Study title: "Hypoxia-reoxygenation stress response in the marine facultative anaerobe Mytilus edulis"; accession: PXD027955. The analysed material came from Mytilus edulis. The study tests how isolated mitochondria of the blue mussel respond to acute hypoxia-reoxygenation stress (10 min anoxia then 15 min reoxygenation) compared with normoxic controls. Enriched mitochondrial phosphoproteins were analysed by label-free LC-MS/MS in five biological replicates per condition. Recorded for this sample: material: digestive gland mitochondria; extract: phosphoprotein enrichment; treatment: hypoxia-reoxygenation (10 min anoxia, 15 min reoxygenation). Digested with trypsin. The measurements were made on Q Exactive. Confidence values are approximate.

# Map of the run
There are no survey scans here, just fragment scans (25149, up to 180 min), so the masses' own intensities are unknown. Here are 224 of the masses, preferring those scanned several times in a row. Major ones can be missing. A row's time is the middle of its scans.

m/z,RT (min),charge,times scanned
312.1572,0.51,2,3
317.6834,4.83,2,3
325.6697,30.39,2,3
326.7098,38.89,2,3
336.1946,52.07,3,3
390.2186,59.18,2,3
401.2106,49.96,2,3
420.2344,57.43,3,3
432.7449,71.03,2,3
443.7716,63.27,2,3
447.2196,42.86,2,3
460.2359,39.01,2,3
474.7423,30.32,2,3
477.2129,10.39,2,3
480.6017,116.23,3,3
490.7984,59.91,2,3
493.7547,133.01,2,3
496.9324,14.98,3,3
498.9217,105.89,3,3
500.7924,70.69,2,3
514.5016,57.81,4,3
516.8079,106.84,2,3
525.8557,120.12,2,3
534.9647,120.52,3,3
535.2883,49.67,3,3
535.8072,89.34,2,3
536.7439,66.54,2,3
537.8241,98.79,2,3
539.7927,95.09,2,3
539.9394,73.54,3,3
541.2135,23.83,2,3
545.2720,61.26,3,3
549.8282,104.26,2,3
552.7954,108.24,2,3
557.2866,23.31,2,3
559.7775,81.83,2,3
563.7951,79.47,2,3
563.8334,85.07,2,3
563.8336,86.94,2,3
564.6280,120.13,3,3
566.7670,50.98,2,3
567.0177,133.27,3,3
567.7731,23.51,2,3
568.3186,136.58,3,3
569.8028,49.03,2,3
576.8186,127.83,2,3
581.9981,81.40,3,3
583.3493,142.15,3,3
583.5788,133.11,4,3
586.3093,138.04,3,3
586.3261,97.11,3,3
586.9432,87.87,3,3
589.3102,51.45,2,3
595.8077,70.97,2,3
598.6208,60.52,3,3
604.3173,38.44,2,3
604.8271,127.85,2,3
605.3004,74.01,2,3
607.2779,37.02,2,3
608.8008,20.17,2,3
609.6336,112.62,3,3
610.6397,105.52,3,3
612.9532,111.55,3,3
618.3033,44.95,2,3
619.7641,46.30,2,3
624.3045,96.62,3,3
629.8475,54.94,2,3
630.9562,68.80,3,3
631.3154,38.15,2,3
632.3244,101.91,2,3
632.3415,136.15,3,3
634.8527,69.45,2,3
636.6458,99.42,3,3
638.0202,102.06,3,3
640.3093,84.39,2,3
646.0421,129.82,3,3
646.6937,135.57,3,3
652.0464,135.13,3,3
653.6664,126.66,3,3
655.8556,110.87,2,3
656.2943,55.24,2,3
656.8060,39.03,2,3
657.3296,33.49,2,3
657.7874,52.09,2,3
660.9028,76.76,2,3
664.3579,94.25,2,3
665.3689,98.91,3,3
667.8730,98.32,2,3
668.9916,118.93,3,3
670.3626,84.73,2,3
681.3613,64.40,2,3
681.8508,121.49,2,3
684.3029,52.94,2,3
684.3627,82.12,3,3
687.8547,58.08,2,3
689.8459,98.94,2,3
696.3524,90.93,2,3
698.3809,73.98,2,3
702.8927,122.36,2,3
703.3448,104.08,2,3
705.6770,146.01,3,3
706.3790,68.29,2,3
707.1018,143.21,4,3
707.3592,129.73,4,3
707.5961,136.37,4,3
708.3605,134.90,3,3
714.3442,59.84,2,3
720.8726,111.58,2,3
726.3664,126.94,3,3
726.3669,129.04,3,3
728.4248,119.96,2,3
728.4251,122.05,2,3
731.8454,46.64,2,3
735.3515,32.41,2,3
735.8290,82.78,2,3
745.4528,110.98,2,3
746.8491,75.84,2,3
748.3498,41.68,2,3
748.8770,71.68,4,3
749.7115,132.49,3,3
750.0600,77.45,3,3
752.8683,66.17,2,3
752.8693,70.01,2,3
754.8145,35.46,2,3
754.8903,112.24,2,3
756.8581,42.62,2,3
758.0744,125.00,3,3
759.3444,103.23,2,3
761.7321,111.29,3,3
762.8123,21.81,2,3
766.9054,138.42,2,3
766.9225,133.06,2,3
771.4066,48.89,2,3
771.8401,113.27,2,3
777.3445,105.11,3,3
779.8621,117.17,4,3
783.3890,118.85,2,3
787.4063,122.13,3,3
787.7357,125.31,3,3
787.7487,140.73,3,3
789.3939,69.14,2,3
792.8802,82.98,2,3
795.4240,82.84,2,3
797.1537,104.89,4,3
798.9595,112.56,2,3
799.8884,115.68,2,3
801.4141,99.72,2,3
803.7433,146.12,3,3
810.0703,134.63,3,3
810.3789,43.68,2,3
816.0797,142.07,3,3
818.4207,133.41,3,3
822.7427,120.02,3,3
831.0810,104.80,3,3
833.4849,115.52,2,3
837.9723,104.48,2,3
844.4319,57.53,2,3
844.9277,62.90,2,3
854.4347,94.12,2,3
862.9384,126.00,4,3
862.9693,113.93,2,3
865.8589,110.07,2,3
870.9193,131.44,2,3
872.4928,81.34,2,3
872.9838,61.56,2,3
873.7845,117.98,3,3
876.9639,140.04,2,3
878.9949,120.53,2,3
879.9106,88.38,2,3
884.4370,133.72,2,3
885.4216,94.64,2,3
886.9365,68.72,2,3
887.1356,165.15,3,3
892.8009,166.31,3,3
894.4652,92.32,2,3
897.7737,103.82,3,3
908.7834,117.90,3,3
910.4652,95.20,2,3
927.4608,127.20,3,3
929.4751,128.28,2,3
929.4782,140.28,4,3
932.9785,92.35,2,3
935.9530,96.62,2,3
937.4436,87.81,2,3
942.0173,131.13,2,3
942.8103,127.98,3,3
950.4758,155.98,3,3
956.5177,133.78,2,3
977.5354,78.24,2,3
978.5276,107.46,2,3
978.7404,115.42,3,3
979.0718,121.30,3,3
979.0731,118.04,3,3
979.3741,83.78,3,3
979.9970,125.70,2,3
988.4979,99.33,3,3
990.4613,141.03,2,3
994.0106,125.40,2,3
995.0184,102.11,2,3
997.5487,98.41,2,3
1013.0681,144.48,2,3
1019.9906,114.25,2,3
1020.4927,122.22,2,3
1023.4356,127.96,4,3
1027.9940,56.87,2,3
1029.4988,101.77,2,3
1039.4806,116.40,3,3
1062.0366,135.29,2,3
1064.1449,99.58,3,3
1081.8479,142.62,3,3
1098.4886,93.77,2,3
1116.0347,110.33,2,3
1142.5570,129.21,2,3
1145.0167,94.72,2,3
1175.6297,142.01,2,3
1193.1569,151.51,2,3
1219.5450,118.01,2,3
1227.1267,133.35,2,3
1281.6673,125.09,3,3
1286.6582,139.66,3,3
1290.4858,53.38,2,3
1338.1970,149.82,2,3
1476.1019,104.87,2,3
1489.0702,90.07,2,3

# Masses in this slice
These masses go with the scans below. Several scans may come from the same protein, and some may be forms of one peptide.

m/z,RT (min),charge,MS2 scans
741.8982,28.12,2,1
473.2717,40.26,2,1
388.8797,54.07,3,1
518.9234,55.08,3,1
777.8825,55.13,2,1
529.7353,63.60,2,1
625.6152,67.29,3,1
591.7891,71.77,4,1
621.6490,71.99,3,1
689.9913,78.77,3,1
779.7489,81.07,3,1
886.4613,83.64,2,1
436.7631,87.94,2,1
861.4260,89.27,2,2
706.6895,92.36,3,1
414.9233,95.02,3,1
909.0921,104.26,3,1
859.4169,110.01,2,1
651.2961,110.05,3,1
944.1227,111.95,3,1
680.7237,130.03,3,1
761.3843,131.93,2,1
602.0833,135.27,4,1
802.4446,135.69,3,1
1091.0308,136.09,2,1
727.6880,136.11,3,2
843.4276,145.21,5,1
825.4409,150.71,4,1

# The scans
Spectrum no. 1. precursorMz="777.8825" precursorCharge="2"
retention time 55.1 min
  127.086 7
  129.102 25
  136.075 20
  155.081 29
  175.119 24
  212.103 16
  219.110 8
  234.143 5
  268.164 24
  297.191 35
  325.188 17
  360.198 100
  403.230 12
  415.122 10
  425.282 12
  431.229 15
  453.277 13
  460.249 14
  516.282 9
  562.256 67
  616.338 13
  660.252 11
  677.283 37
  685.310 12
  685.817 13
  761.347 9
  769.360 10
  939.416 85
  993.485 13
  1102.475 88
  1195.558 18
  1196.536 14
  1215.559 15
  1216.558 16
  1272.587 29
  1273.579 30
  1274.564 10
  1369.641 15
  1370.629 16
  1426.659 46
Peptide matches:
#1 KGPGLYYVDSDGQR: near certain
Protein: Proteasome subunit beta (MEDL_25257, A0A8S3RX24)
Fragment ions: 175.119 is y1; 360.198 is y3; 562.256 is y5; 677.283 is y6; 939.416 is y8; 1102.475 is y9; 1215.559 is y10; 1272.587 is y11; 1369.641 is y12; 1426.659 is y13; 453.277 is b5; 616.338 is b6; 1195.558 is b11; 660.252 is y6-NH3; 431.229 is b8-NH3++; 425.282 is a5; 769.360 is p-NH3++; 127.086 is int(GP-CO); 155.081 is int(GP); 212.103 is int(GPG); 268.164 is int(PGL); 325.188 is int(GPGL); 136.075 is imm(Y); 1216.558 is y10 isotope

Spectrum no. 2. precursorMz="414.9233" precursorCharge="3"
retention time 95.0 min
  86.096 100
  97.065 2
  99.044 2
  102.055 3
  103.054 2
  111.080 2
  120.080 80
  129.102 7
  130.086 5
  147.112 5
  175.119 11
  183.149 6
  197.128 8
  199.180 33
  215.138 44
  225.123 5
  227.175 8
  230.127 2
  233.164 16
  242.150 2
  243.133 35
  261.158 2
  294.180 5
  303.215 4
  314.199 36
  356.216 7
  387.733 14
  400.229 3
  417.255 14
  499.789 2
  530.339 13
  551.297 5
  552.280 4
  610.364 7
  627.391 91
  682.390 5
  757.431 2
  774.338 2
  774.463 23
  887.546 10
Peptide matches:
#1 LLELFPLNKR: near certain
Protein: 5MP1/2-like HEAT domain-containing protein (MEDL_25034, A0A8S3RS40)
Fragment ions: 175.119 is y1; 303.215 is y2; 417.255 is y3; 530.339 is y4; 627.391 is y5; 314.199 is y5++; 774.463 is y6; 387.733 is y6++; 887.546 is y7; 227.175 is b2; 356.216 is b3; 400.229 is y3-NH3; 610.364 is y5-NH3; 757.431 is y6-NH3; 499.789 is y8-H2O++; 199.180 is a2; 215.138 is int(LE-CO); 225.123 is int(LE-H2O); 233.164 is int(LF-CO); 243.133 is int(LE); 261.158 is int(LF); 86.096 is imm(L/I); 102.055 is imm(E); 120.080 is imm(F)

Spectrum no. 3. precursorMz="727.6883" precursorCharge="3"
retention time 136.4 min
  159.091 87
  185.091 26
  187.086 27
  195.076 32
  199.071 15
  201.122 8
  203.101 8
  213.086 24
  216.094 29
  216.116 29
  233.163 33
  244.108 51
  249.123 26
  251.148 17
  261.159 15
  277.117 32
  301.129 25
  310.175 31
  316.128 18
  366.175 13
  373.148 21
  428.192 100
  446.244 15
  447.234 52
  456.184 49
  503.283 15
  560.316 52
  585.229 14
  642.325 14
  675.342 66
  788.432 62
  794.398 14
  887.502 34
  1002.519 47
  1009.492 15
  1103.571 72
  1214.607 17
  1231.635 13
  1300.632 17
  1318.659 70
Peptide matches:
#1 ETGWEFISQTDVLDLHYK: near certain
Protein: Proteasome subunit beta (MEDL_25257, A0A8S3RX24)
Fragment ions: 310.175 is y2; 447.234 is y3; 560.316 is y4; 675.342 is y5; 788.432 is y6; 887.502 is y7; 1002.519 is y8; 1103.571 is y9; 1231.635 is y10; 1318.659 is y11; 1214.607 is y10-NH3; 1300.632 is y11-H2O; 213.086 is b2-H2O; 456.184 is b4-H2O; 585.229 is b5-H2O; 203.101 is a2; 201.122 is int(IS); 233.163 is int(FI-CO); 244.108 is int(GW); 249.123 is int(EF-CO); 251.148 is int(LH); 261.159 is int(FI); 277.117 is int(EF); 301.129 is int(HY); 316.128 is int(WE); 366.175 is int(DLH); 373.148 is int(GWE); 159.091 is imm(W)

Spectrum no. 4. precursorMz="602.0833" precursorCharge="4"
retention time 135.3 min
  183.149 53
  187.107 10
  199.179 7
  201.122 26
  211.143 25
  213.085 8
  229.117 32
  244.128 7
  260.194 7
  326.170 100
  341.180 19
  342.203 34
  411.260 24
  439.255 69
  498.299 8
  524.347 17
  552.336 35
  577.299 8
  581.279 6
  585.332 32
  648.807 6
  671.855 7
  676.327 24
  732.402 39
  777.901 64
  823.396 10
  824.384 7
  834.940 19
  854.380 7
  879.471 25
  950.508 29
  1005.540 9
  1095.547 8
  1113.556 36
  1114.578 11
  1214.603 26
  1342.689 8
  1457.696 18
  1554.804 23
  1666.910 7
Peptide matches:
#1 SVPIDLLLPDKTYAFFSHTIK: near certain
Protein: AASS (MEDL_1587, A0A8S3PRE3)
Fragment ions: 260.194 is y2; 498.299 is y4; 585.332 is y5; 732.402 is y6; 879.471 is y7; 950.508 is y8; 1113.556 is y9; 1214.603 is y10; 1342.689 is y11; 671.855 is y11++; 1554.804 is y13; 777.901 is y13++; 187.107 is b2; 1095.547 is y9-H2O; 326.170 is int(PID); 341.180 is int(PDK); 342.203 is int(IDL); 439.255 is int(PIDL); 552.336 is int(PIDLL); 676.327 is int(PDKTYA)

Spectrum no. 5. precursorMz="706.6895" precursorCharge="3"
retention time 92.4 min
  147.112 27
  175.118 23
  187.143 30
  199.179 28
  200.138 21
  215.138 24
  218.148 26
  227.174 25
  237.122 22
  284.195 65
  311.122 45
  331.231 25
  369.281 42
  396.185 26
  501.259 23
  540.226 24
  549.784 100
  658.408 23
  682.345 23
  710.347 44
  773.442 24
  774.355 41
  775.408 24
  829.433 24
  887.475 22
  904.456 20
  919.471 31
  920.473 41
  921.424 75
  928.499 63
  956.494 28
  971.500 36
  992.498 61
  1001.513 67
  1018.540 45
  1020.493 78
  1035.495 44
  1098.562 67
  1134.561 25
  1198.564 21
Peptide matches:
#1 M[Oxidation]FPRPEFVPPESEVALEK: very likely
Protein: Uncharacterized protein (MEDL_10702, A0A8S3QME6)
Fragment ions: 147.112 is y1; 775.408 is y7; 904.456 is y8; 1001.513 is y9; 501.259 is y9++; 1098.562 is y10; 549.784 is y10++; 774.355 is b6; 921.424 is b7; 1020.493 is b8; 956.494 is b8-CH4SO; 992.498 is a8; 284.195 is int(VAL); 540.226 is int(PPESE)

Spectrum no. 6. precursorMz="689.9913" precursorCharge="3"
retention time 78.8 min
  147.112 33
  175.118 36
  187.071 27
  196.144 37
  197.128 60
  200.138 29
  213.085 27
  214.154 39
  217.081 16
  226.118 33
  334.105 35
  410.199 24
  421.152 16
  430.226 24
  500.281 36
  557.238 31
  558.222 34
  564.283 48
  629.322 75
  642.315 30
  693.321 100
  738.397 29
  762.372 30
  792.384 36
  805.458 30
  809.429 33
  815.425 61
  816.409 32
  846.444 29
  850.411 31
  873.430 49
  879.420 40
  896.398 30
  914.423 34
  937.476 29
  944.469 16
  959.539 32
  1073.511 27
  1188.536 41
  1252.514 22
Peptide matches:
#1 QLGEM[Oxidation]IKDEESVEEM[Oxidation]LR: very likely
Protein: 5MP1/2-like HEAT domain-containing protein (MEDL_25034, A0A8S3RS40)
Fragment ions: 175.118 is y1; 564.283 is y4; 693.321 is y5; 792.384 is y6; 879.420 is y7; 1252.514 is y10; 816.409 is b7; 500.281 is y4-CH4SO; 629.322 is y5-CH4SO; 815.425 is y7-CH4SO; 944.469 is y8-CH4SO; 1073.511 is y9-CH4SO; 1188.536 is y10-CH4SO; 410.199 is b4-H2O; 557.238 is b5-H2O; 558.222 is b5-NH3; 914.423 is b8-NH3; 214.154 is a2; 334.105 is int(GEM[Oxidation])

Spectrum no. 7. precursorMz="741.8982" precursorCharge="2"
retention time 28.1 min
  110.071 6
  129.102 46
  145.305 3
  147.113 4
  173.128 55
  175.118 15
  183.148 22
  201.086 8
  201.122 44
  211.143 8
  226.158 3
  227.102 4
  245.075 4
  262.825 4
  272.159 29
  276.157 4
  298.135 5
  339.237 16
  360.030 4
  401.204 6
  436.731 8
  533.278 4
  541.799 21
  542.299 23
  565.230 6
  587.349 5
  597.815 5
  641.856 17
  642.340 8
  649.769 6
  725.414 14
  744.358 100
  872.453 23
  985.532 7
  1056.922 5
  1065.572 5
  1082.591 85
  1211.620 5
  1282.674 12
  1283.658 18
Peptide matches:
#1 TVAEPIKPGQESAR: near certain
Protein: NCKAP1 (MEDL_60441, A0A8S3UT88)
Fragment ions: 175.118 is y1; 744.358 is y7; 872.453 is y8; 436.731 is y8++; 985.532 is y9; 1082.591 is y10; 541.799 is y10++; 1282.674 is y12; 201.122 is b2; 272.159 is b3; 401.204 is b4; 1065.572 is y10-NH3; 173.128 is a2; 183.148 is int(PI-CO); 201.086 is int(AE); 211.143 is int(PI); 227.102 is int(EP); 339.237 is int(PIK); 542.299 is y10++ isotope

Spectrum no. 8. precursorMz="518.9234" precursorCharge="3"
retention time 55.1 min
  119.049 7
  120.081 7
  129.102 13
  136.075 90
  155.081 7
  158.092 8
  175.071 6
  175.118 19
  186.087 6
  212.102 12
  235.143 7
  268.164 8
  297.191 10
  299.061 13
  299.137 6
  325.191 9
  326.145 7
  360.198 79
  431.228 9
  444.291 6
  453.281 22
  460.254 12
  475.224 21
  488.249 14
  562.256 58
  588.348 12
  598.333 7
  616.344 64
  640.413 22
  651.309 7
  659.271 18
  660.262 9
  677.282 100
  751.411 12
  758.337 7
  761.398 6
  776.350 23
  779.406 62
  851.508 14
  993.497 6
Same neutral mass as scan 1, in a different charge state and at about the same time. Recurring here: scan 1's b5, b6, y1, y3, y5 and y6.
Peptide matches:
#1 KGPGLYYVDSDGQR: near certain
Protein: Proteasome subunit beta (MEDL_25257, A0A8S3RX24)
Fragment ions: 175.118 is y1; 360.198 is y3; 475.224 is y4; 562.256 is y5; 677.282 is y6; 776.350 is y7; 453.281 is b5; 616.344 is b6; 779.406 is b7; 993.497 is b9; 158.092 is y1-NH3; 659.271 is y6-H2O; 660.262 is y6-NH3; 758.337 is y7-H2O; 598.333 is b6-H2O; 761.398 is b7-H2O; 431.228 is b8-NH3++; 488.249 is b9-H2O++; 588.348 is a6; 751.411 is a7; 155.081 is int(GP); 186.087 is int(GQ); 212.102 is int(GPG); 268.164 is int(PGL); 136.075 is imm(Y)

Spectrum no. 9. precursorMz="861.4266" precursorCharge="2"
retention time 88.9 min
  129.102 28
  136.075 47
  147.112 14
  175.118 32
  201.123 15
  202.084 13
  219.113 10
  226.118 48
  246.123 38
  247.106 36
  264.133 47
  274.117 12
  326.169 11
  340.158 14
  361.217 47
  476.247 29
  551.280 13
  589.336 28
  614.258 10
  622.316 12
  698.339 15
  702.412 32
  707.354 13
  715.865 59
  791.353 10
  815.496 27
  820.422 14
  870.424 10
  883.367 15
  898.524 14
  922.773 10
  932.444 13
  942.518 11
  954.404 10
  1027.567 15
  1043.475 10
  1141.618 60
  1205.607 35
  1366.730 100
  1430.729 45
Peptide matches:
#1 QYPQNEM[Oxidation]LLLDVSR: near certain
Protein: AASS (MEDL_1587, A0A8S3PRE3)
Fragment ions: 175.118 is y1; 361.217 is y3; 476.247 is y4; 589.336 is y5; 702.412 is y6; 815.496 is y7; 1205.607 is y10; 1430.729 is y12; 715.865 is y12++; 1027.567 is y9-CH4SO; 1141.618 is y10-CH4SO; 1366.730 is y12-CH4SO; 707.354 is y12-NH3++; 274.117 is b2-H2O; 614.258 is b5-NH3; 264.133 is a2; 226.118 is int(PQ); 340.158 is int(PQN); 136.075 is imm(Y)

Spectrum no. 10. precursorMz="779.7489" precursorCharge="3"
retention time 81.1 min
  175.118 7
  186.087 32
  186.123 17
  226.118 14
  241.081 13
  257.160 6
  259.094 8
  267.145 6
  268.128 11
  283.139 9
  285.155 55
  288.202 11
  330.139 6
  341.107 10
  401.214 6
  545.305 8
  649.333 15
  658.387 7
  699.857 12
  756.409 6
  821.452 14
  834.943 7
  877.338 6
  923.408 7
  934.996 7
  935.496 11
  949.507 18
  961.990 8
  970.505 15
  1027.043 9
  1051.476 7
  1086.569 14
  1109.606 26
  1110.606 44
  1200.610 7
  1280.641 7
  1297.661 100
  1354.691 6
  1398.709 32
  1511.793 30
Peptide matches:
#1 NAVIASNGVLTPNHQYIQELR: near certain
Protein: AASS (MEDL_1587, A0A8S3PRE3)
Fragment ions: 175.118 is y1; 288.202 is y2; 545.305 is y4; 658.387 is y5; 821.452 is y6; 949.507 is y7; 1086.569 is y8; 1200.610 is y9; 1297.661 is y10; 649.333 is y10++; 1398.709 is y11; 699.857 is y11++; 1511.793 is y12; 970.505 is y17++; 1027.043 is y18++; 186.087 is b2; 285.155 is b3; 1280.641 is y10-NH3; 961.990 is y17-NH3++; 267.145 is b3-H2O; 268.128 is b3-NH3; 257.160 is a3; 330.139 is int(ASNG)

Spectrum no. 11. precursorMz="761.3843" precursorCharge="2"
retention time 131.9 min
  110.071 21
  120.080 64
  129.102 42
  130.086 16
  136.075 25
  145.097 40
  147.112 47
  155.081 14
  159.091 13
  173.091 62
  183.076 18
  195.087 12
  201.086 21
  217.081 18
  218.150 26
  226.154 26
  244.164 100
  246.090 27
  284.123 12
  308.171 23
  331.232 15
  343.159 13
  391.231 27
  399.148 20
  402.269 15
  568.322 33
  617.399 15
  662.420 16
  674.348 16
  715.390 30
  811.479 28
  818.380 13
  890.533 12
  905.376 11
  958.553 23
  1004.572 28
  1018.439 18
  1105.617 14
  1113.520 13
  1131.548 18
Peptide matches:
#1 EATDFFGHLLFPK: very likely
Protein: AASS (MEDL_1587, A0A8S3PRE3)
Fragment ions: 147.112 is y1; 244.164 is y2; 391.231 is y3; 617.399 is y5; 811.479 is y7; 958.553 is y8; 1105.617 is y9; 201.086 is b2; 905.376 is b8; 1131.548 is b10; 129.102 is y1-H2O; 130.086 is y1-NH3; 226.154 is y2-H2O; 183.076 is b2-H2O; 284.123 is b3-H2O; 399.148 is b4-H2O; 1113.520 is b10-H2O; 173.091 is a2; 195.087 is int(GH); 217.081 is int(TD); 308.171 is int(GHL); 110.071 is imm(H); 120.080 is imm(F)
Probably mixed in: TAMNVNDIFLAIAK/2 at m/z 760.91, with 218.150 is y2; 331.232 is y3; 402.269 is y4; 662.420 is y6; 890.533 is y8; 1004.572 is y9

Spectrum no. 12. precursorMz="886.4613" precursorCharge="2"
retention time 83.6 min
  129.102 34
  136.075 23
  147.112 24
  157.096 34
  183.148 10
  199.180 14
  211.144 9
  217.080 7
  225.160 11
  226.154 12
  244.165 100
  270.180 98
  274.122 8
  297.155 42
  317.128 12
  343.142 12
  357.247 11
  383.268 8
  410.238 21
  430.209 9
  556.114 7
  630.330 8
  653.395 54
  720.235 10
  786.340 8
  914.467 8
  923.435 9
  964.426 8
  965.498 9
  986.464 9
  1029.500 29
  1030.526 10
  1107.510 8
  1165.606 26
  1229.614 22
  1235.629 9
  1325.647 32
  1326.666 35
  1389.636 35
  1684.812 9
Peptide matches:
#1 GVLIC[Carbamidomethyl]SIDNM[Oxidation]PAQIPK: near certain
Protein: AASS (MEDL_1587, A0A8S3PRE3)
Fragment ions: 147.112 is y1; 244.165 is y2; 357.247 is y3; 653.395 is y6; 914.467 is y8; 1029.500 is y9; 1229.614 is y11; 1389.636 is y12; 157.096 is b2; 270.180 is b3; 383.268 is b4; 630.330 is b6; 226.154 is y2-H2O; 965.498 is y9-CH4SO; 1325.647 is y12-CH4SO; 129.102 is a2; 183.148 is int(IP-CO); 211.144 is int(IP); 274.122 is int(IC[Carbamidomethyl]); 297.155 is int(PAQ); 410.238 is int(PAQI)

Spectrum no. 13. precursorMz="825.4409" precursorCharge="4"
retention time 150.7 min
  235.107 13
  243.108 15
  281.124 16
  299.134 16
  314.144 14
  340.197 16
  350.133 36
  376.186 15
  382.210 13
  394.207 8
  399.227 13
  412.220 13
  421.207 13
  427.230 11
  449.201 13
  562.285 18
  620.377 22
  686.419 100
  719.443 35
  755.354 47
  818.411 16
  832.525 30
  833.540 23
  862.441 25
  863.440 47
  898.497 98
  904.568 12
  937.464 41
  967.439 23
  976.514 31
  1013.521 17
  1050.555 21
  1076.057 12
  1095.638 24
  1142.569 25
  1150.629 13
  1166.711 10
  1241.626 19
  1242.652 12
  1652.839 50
Peptide matches:
#1 YADVLFDILVAGGQLAPGGSIVEDPDPNKLSK: very likely
Protein: 5MP1/2-like HEAT domain-containing protein (MEDL_25034, A0A8S3RS40)
Fragment ions: 686.419 is y6; 898.497 is y8; 1013.521 is y9; 1142.569 is y10; 1241.626 is y11; 1652.839 is y16; 862.441 is y17++; 235.107 is b2; 350.133 is b3; 449.201 is b4; 562.285 is b5; 937.464 is b8; 1050.555 is b9; 818.411 is y16-NH3++; 421.207 is a4; 243.108 is int(GGQ); 299.134 is int(PGGS); 314.144 is int(AGGQ); 340.197 is int(PNK); 376.186 is int(LFD); 412.220 is int(PGGSI)

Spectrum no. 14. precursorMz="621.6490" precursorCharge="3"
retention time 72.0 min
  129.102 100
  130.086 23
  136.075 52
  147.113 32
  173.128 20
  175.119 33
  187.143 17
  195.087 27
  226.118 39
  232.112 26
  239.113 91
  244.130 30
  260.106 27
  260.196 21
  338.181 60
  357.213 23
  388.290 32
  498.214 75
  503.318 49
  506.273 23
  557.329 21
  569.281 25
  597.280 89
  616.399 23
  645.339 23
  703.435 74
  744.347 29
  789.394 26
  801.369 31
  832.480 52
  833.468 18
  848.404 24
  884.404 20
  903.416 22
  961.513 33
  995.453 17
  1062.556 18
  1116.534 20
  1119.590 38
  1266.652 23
Peptide matches:
#1 THVC[Carbamidomethyl]VFGTEESIDKLK: near certain
Protein: 5MP1/2-like HEAT domain-containing protein (MEDL_25034, A0A8S3RS40)
Fragment ions: 147.113 is y1; 260.196 is y2; 388.290 is y3; 503.318 is y4; 616.399 is y5; 703.435 is y6; 832.480 is y7; 961.513 is y8; 1062.556 is y9; 1119.590 is y10; 1266.652 is y11; 239.113 is b2; 338.181 is b3; 498.214 is b4; 597.280 is b5; 744.347 is b6; 801.369 is b7; 129.102 is y1-H2O; 130.086 is y1-NH3; 884.404 is b8-H2O; 569.281 is a5; 232.112 is int(VC[Carbamidomethyl]-CO); 244.130 is int(DK); 260.106 is int(VC[Carbamidomethyl]); 357.213 is int(IDK)

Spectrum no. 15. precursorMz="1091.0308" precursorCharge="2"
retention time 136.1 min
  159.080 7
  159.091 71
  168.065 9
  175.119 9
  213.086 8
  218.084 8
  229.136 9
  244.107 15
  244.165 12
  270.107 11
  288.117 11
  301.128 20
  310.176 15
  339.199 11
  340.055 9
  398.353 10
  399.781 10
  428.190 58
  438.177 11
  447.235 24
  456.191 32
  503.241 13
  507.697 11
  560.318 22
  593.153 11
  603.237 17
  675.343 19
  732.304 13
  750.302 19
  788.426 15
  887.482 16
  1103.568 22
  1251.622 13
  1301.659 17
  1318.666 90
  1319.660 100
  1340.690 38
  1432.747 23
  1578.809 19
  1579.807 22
Same neutral mass as scan 3, in a different charge state and at about the same time. Shared peaks include scan 3's y2, y3, y4, y5, y6, y7, y9 and y11.
Peptide matches:
#1 ETGWEFISQTDVLDLHYK: near certain
Protein: Proteasome subunit beta (MEDL_25257, A0A8S3RX24)
Fragment ions: 310.176 is y2; 447.235 is y3; 560.318 is y4; 675.343 is y5; 788.426 is y6; 887.482 is y7; 1103.568 is y9; 1318.666 is y11; 1578.809 is y13; 288.117 is b3; 603.237 is b5; 750.302 is b6; 213.086 is b2-H2O; 270.107 is b3-H2O; 456.191 is b4-H2O; 732.304 is b6-H2O; 244.107 is int(GW); 301.128 is int(HY); 159.091 is imm(W); 1319.660 is y11 isotope; 1579.807 is y13 isotope

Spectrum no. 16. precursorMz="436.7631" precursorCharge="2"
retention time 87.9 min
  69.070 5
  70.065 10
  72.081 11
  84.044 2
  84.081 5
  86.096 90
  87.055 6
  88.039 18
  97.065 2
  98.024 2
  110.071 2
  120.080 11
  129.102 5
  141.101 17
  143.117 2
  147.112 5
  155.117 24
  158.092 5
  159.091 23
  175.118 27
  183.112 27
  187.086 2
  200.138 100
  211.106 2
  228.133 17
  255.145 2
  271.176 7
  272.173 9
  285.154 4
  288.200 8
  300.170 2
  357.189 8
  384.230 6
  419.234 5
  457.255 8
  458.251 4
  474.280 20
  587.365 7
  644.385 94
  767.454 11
Peptide matches: unidentified

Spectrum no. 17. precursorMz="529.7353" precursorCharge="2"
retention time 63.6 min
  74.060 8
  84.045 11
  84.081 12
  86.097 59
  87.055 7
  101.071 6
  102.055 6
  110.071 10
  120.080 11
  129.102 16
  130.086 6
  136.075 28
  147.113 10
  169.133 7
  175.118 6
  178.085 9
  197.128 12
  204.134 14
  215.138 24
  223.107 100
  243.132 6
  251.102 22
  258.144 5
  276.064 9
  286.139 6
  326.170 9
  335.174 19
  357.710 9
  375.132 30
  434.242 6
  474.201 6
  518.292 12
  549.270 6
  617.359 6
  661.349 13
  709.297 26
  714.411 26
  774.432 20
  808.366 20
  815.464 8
Peptide matches:
#1 SYVC[Carbamidomethyl]DVMGK: near certain
Protein: AASS (MEDL_1587, A0A8S3PRE3)
Fragment ions: 147.113 is y1; 204.134 is y2; 335.174 is y3; 434.242 is y4; 549.270 is y5; 709.297 is y6; 808.366 is y7; 251.102 is b2; 129.102 is y1-H2O; 130.086 is y1-NH3; 223.107 is a2; 276.064 is int(C[Carbamidomethyl]D); 375.132 is int(VC[Carbamidomethyl]D); 474.201 is int(VC[Carbamidomethyl]DV); 84.081 is imm(K-NH3); 136.075 is imm(Y)

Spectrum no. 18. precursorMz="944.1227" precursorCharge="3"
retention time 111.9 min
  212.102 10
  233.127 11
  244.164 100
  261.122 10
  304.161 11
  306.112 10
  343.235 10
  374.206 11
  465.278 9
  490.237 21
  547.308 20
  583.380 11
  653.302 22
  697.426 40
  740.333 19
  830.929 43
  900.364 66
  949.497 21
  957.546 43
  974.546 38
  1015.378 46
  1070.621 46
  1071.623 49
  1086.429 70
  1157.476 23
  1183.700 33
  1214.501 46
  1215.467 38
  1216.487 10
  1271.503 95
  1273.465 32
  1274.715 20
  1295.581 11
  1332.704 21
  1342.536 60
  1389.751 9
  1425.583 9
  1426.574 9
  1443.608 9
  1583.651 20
Peptide matches:
#1 KVIEINPYLLGTM[Oxidation]AGGAADC[Carbamidomethyl]SYWER: near certain
Protein: Proteasome subunit beta (MEDL_25257, A0A8S3RX24)
Fragment ions: 304.161 is y2; 490.237 is y3; 653.302 is y4; 740.333 is y5; 900.364 is y6; 1015.378 is y7; 1086.429 is y8; 1157.476 is y9; 1214.501 is y10; 1271.503 is y11; 1342.536 is y12; 583.380 is b5; 697.426 is b6; 957.546 is b8; 1070.621 is b9; 1183.700 is b10; 1425.583 is y13-CH4SO; 1583.651 is y15-CH4SO; 212.102 is int(NP); 233.127 is int(PY-CO); 261.122 is int(PY); 306.112 is int(GTM[Oxidation]); 374.206 is int(PYL); 1071.623 is b9 isotope

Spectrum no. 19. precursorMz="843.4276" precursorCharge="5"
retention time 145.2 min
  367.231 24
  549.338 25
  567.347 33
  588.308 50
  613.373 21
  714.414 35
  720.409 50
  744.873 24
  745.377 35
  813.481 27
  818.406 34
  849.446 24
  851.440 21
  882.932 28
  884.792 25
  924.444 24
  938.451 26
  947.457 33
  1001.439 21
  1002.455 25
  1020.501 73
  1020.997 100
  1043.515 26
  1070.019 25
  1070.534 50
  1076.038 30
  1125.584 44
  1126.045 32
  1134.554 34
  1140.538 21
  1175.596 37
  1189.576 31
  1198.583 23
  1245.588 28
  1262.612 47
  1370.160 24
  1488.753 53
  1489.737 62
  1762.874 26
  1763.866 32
Peptide matches:
#1 SLGPLVFVFTGSGNVSQGAQQVFQEFPHEYIEPEHLPK: very likely
Protein: AASS (MEDL_1587, A0A8S3PRE3)
Fragment ions: 720.409 is y6; 849.446 is y7; 1125.584 is y9; 1488.753 is y12; 744.873 is y12++; 818.406 is y13++; 882.932 is y14++; 1020.501 is y16++; 1070.019 is y17++; 567.347 is b6; 714.414 is b7; 813.481 is b8; 938.451 is y15-NH3++; 1189.576 is y19-NH3++; 549.338 is b6-H2O; 367.231 is int(GPLV); 745.377 is y12++ isotope; 1020.997 is y16++ isotope

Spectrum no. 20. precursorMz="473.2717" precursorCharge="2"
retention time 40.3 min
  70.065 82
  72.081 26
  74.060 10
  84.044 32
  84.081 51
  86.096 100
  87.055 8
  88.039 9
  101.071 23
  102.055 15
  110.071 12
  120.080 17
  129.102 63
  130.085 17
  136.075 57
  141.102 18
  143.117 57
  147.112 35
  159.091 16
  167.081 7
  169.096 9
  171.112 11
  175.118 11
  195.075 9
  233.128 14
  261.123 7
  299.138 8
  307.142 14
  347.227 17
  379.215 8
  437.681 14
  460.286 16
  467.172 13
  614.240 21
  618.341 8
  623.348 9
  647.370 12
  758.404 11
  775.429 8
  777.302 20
Peptide matches:
#1 GLQNSVSIK: near certain
Protein: TRAF7 (MEDL_3105, A0A8S3PV49)
Fragment ions: 147.112 is y1; 347.227 is y3; 647.370 is y6; 775.429 is y7; 171.112 is b2; 129.102 is y1-H2O; 130.085 is y1-NH3; 758.404 is y7-NH3; 379.215 is y7-H2O++; 143.117 is a2; 72.081 is imm(V); 84.044 is imm(Q-NH3); 84.081 is imm(K-NH3); 86.096 is imm(L/I); 87.055 is imm(N); 101.071 is imm(Q)

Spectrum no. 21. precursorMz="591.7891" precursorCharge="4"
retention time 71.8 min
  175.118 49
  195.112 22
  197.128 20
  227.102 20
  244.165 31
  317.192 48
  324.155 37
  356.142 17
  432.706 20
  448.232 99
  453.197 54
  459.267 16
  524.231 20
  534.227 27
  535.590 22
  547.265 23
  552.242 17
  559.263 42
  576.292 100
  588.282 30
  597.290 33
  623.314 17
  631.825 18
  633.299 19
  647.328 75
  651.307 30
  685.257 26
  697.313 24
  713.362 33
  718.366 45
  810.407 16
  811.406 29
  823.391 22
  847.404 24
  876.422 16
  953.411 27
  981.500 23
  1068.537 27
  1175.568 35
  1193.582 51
Peptide matches: no peptide assigned

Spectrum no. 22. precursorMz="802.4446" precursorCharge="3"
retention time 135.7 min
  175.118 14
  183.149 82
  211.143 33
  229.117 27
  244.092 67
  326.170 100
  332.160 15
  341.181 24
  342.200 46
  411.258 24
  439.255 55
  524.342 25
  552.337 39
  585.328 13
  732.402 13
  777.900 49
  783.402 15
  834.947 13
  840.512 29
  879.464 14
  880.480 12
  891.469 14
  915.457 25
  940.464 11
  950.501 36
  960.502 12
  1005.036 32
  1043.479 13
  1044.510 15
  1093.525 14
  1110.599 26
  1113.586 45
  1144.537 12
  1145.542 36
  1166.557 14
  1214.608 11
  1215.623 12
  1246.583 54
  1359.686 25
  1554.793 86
Same neutral mass as scan 4, in a different charge state and at about the same time. The peaks in common include scan 4's y5, y6, y7, y8, y10, y13 and y13++.
Peptide matches:
#1 SVPIDLLLPDKTYAFFSHTIK: very likely
Protein: AASS (MEDL_1587, A0A8S3PRE3)
Fragment ions: 585.328 is y5; 732.402 is y6; 879.464 is y7; 950.501 is y8; 1113.586 is y9; 1214.608 is y10; 1554.793 is y13; 777.900 is y13++; 1005.036 is y17++; 326.170 is int(PID); 341.181 is int(PDK); 342.200 is int(IDL); 439.255 is int(PIDL); 552.337 is int(PIDLL)

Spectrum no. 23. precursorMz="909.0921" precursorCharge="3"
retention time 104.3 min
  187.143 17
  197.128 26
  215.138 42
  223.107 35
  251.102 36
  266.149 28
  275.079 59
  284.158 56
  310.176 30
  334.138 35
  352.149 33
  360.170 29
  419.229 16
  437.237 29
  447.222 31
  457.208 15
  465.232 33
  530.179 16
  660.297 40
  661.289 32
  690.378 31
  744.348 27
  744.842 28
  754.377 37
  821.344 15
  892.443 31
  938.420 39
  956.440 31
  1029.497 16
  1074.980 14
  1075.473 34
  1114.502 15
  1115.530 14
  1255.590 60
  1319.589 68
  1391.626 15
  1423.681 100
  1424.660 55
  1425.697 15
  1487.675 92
Peptide matches:
#1 ITSYISWC[Carbamidomethyl]GGLPAPEHSDSPLM[Oxidation]YK: very likely
Protein: AASS (MEDL_1587, A0A8S3PRE3)
Fragment ions: 310.176 is y2; 457.208 is y3; 754.377 is y6; 956.440 is y8; 1319.589 is y11; 660.297 is y11++; 1487.675 is y13; 744.348 is y13++; 215.138 is b2; 465.232 is b4; 690.378 is y6-CH4SO; 892.443 is y8-CH4SO; 938.420 is y8-H2O; 1029.497 is y9-CH4SO; 1075.473 is y9-H2O; 1255.590 is y11-CH4SO; 1423.681 is y13-CH4SO; 197.128 is b2-H2O; 284.158 is b3-H2O; 447.222 is b4-H2O; 187.143 is a2; 437.237 is a4; 223.107 is int(SY-CO); 251.102 is int(SY); 266.149 is int(PAP); 275.079 is int(C[Carbamidomethyl]GG); 334.138 is int(TSY-H2O); 352.149 is int(TSY)

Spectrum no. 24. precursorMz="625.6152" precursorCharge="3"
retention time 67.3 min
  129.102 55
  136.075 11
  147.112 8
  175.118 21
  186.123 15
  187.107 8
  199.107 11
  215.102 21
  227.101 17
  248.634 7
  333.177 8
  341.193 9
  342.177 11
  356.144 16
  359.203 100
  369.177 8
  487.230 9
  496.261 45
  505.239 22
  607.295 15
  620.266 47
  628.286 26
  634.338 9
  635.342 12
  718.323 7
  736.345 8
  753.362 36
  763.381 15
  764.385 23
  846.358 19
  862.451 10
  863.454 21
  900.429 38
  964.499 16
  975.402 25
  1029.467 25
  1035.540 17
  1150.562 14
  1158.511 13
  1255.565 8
Peptide matches:
#1 DGGKFDPEEFEQHPSR: near certain
Protein: AASS (MEDL_1587, A0A8S3PRE3)
Fragment ions: 175.118 is y1; 359.203 is y3; 496.261 is y4; 248.634 is y4++; 753.362 is y6; 900.429 is y7; 1029.467 is y8; 1158.511 is y9; 1255.565 is y10; 628.286 is y10++; 505.239 is b5; 620.266 is b6; 846.358 is b8; 975.402 is b9; 341.193 is y3-H2O; 342.177 is y3-NH3; 607.295 is y5-NH3; 487.230 is b5-H2O; 186.123 is int(GK); 199.107 is int(PE-CO); 227.101 is int(PE); 356.144 is int(PEE)
Probably mixed in: VDATVETSLGEK/2 at m/z 624.82, with 147.112 is y1; 215.102 is b2; 333.177 is y3; 634.338 is y6; 763.381 is y7; 862.451 is y8

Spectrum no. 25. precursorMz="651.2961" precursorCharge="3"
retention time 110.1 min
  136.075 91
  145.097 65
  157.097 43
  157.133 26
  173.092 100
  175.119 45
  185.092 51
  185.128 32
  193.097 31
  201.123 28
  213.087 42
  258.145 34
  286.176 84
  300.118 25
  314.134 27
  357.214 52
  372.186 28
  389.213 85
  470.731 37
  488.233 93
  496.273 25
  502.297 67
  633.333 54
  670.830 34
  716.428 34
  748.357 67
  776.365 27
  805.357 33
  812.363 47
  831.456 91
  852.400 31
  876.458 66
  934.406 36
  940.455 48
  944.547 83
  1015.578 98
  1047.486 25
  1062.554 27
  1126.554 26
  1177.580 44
Peptide matches:
#1 SPDTFYDSVKDM[Oxidation]VFER: very likely
Protein: AASS (MEDL_1587, A0A8S3PRE3)
Fragment ions: 175.119 is y1; 812.363 is y6; 940.455 is y7; 470.731 is y7++; 1126.554 is y9; 776.365 is y12++; 185.092 is b2; 300.118 is b3; 633.333 is y5-CH4SO; 748.357 is y6-CH4SO; 876.458 is y7-CH4SO; 1062.554 is y9-CH4SO; 1177.580 is y10-CH4SO; 157.097 is a2; 314.134 is int(PDT); 136.075 is imm(Y)

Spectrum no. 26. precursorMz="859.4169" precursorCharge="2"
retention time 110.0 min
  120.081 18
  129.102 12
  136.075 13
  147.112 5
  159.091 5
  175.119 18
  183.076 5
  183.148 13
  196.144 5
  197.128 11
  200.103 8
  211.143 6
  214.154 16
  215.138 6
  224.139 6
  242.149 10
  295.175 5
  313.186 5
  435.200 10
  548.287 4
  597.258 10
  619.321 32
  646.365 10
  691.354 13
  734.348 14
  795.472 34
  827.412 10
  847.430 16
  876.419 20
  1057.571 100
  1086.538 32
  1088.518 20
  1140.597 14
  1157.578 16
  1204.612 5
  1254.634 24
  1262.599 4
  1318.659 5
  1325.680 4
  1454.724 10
Peptide matches:
#1 AQEANM[Oxidation]PLLDAIMER: near certain
Protein: AASS (MEDL_1587, A0A8S3PRE3)
Fragment ions: 175.119 is y1; 435.200 is y3; 548.287 is y4; 619.321 is y5; 734.348 is y6; 847.430 is y7; 1057.571 is y9; 1204.612 is y10; 1318.659 is y11; 200.103 is b2; 1325.680 is y12-CH4SO; 1454.724 is y13-CH4SO; 183.076 is b2-NH3; 597.258 is b6-CH4SO; 827.412 is p-CH4SO++

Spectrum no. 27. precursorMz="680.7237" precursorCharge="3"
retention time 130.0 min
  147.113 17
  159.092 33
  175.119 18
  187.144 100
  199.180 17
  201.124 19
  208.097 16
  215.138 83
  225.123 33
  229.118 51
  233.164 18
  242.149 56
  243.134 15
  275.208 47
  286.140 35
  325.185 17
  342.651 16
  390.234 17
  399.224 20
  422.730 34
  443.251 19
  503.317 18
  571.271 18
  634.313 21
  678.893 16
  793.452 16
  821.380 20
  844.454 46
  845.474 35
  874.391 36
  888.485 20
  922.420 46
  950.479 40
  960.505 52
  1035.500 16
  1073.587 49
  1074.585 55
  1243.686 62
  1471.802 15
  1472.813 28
Peptide matches:
#1 LQTIIDLGLLDDQVIDKK: near certain
Protein: AASS (MEDL_1587, A0A8S3PRE3)
Fragment ions: 147.113 is y1; 275.208 is y2; 390.234 is y3; 503.317 is y4; 845.474 is y7; 960.505 is y8; 1073.587 is y9; 1243.686 is y11; 678.893 is y12++; 1471.802 is y13; 242.149 is b2; 225.123 is b2-NH3; 325.185 is b3-H2O; 286.140 is int(DLG); 399.224 is int(IDLG); 443.251 is int(TIID); 1074.585 is y9 isotope

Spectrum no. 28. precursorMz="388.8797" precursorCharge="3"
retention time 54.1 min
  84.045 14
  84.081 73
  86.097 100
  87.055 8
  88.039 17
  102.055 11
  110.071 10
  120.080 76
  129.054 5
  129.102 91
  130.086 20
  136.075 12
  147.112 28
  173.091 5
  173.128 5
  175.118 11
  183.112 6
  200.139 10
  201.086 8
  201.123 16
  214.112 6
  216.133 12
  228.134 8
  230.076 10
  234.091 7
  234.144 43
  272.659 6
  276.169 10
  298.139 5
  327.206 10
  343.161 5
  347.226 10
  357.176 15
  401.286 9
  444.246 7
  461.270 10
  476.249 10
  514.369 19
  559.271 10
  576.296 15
Peptide matches:
#1 FKAELDNLSK: near certain
Protein: AASS (MEDL_1587, A0A8S3PRE3)
Fragment ions: 147.112 is y1; 234.144 is y2; 347.226 is y3; 461.270 is y4; 576.296 is y5; 276.169 is b2; 476.249 is b4; 129.102 is y1-H2O; 130.086 is y1-NH3; 216.133 is y2-H2O; 444.246 is y4-NH3; 559.271 is y5-NH3; 173.091 is int(AE-CO); 173.128 is int(LS-CO); 183.112 is int(LS-H2O); 200.139 is int(KA); 201.086 is int(AE); 201.123 is int(LS); 228.134 is int(NL); 230.076 is int(DN); 343.161 is int(LDN); 84.045 is imm(E-H2O); 84.081 is imm(K-NH3); 86.097 is imm(L/I); 87.055 is imm(N); 88.039 is imm(D); 102.055 is imm(E); 120.080 is imm(F)

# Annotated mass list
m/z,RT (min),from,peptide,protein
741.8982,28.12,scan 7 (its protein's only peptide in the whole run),TVAEPIKPGQESAR,NCKAP1 (A0A8S3UT88) (rests on one peptide)
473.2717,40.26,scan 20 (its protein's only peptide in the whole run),GLQNSVSIK,TRAF7 (A0A8S3PV49) (rests on one peptide)
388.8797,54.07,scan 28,FKAELDNLSK,AASS (A0A8S3PRE3)
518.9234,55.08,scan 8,KGPGLYYVDSDGQR,Proteasome subunit beta (A0A8S3RX24)
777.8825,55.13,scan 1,KGPGLYYVDSDGQR,Proteasome subunit beta (A0A8S3RX24)
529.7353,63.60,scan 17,SYVC[Carbamidomethyl]DVMGK,AASS (A0A8S3PRE3)
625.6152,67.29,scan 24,DGGKFDPEEFEQHPSR,AASS (A0A8S3PRE3)
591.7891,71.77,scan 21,unknown,-
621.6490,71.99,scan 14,THVC[Carbamidomethyl]VFGTEESIDKLK,5MP1/2-like HEAT domain-containing protein (A0A8S3RS40)
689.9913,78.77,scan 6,QLGEM[Oxidation]IKDEESVEEM[Oxidation]LR,5MP1/2-like HEAT domain-containing protein (A0A8S3RS40)
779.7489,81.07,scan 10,NAVIASNGVLTPNHQYIQELR,AASS (A0A8S3PRE3)
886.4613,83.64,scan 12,GVLIC[Carbamidomethyl]SIDNM[Oxidation]PAQIPK,AASS (A0A8S3PRE3)
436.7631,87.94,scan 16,unknown,-
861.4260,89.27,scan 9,QYPQNEM[Oxidation]LLLDVSR,AASS (A0A8S3PRE3)
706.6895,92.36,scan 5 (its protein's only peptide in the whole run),M[Oxidation]FPRPEFVPPESEVALEK,Uncharacterized protein (A0A8S3QME6) (rests on one peptide)
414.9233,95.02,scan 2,LLELFPLNKR,5MP1/2-like HEAT domain-containing protein (A0A8S3RS40)
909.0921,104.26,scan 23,ITSYISWC[Carbamidomethyl]GGLPAPEHSDSPLM[Oxidation]YK,AASS (A0A8S3PRE3)
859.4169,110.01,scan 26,AQEANM[Oxidation]PLLDAIMER,AASS (A0A8S3PRE3)
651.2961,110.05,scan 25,SPDTFYDSVKDM[Oxidation]VFER,AASS (A0A8S3PRE3)
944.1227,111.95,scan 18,KVIEINPYLLGTM[Oxidation]AGGAADC[Carbamidomethyl]SYWER,Proteasome subunit beta (A0A8S3RX24)
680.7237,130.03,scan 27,LQTIIDLGLLDDQVIDKK,AASS (A0A8S3PRE3)
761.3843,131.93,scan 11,EATDFFGHLLFPK,AASS (A0A8S3PRE3)
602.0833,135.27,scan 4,SVPIDLLLPDKTYAFFSHTIK,AASS (A0A8S3PRE3)
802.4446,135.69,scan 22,SVPIDLLLPDKTYAFFSHTIK,AASS (A0A8S3PRE3)
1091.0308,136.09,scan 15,ETGWEFISQTDVLDLHYK,Proteasome subunit beta (A0A8S3RX24)
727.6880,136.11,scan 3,ETGWEFISQTDVLDLHYK,Proteasome subunit beta (A0A8S3RX24)
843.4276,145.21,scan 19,SLGPLVFVFTGSGNVSQGAQQVFQEFPHEYIEPEHLPK,AASS (A0A8S3PRE3)
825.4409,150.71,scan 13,YADVLFDILVAGGQLAPGGSIVEDPDPNKLSK,5MP1/2-like HEAT domain-containing protein (A0A8S3RS40)

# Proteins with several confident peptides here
- Scans 1, 3, 8, 15 and 18: 3 peptides of Proteasome subunit beta (MEDL_25257, A0A8S3RX24). These scans cover residues 101-125, 175-188 and 249-266 of its 275 residues.
- Scans 2, 6, 13 and 14: 4 peptides of 5MP1/2-like HEAT domain-containing protein (MEDL_25034, A0A8S3RS40). These scans cover residues 65-112, 219-228 and 264-280 of its 313 residues.
- Scans 4, 9, 10, 11, 12, 17, 19, 22, 23, 24, 25, 26, 27 and 28: 13 peptides of AASS (MEDL_1587, A0A8S3PRE3). These scans cover residues 102-137, 221-258, 283-298, 403-431, 455-475, 524-547, 638-661, 773-797 and 805-822 of its 939 residues.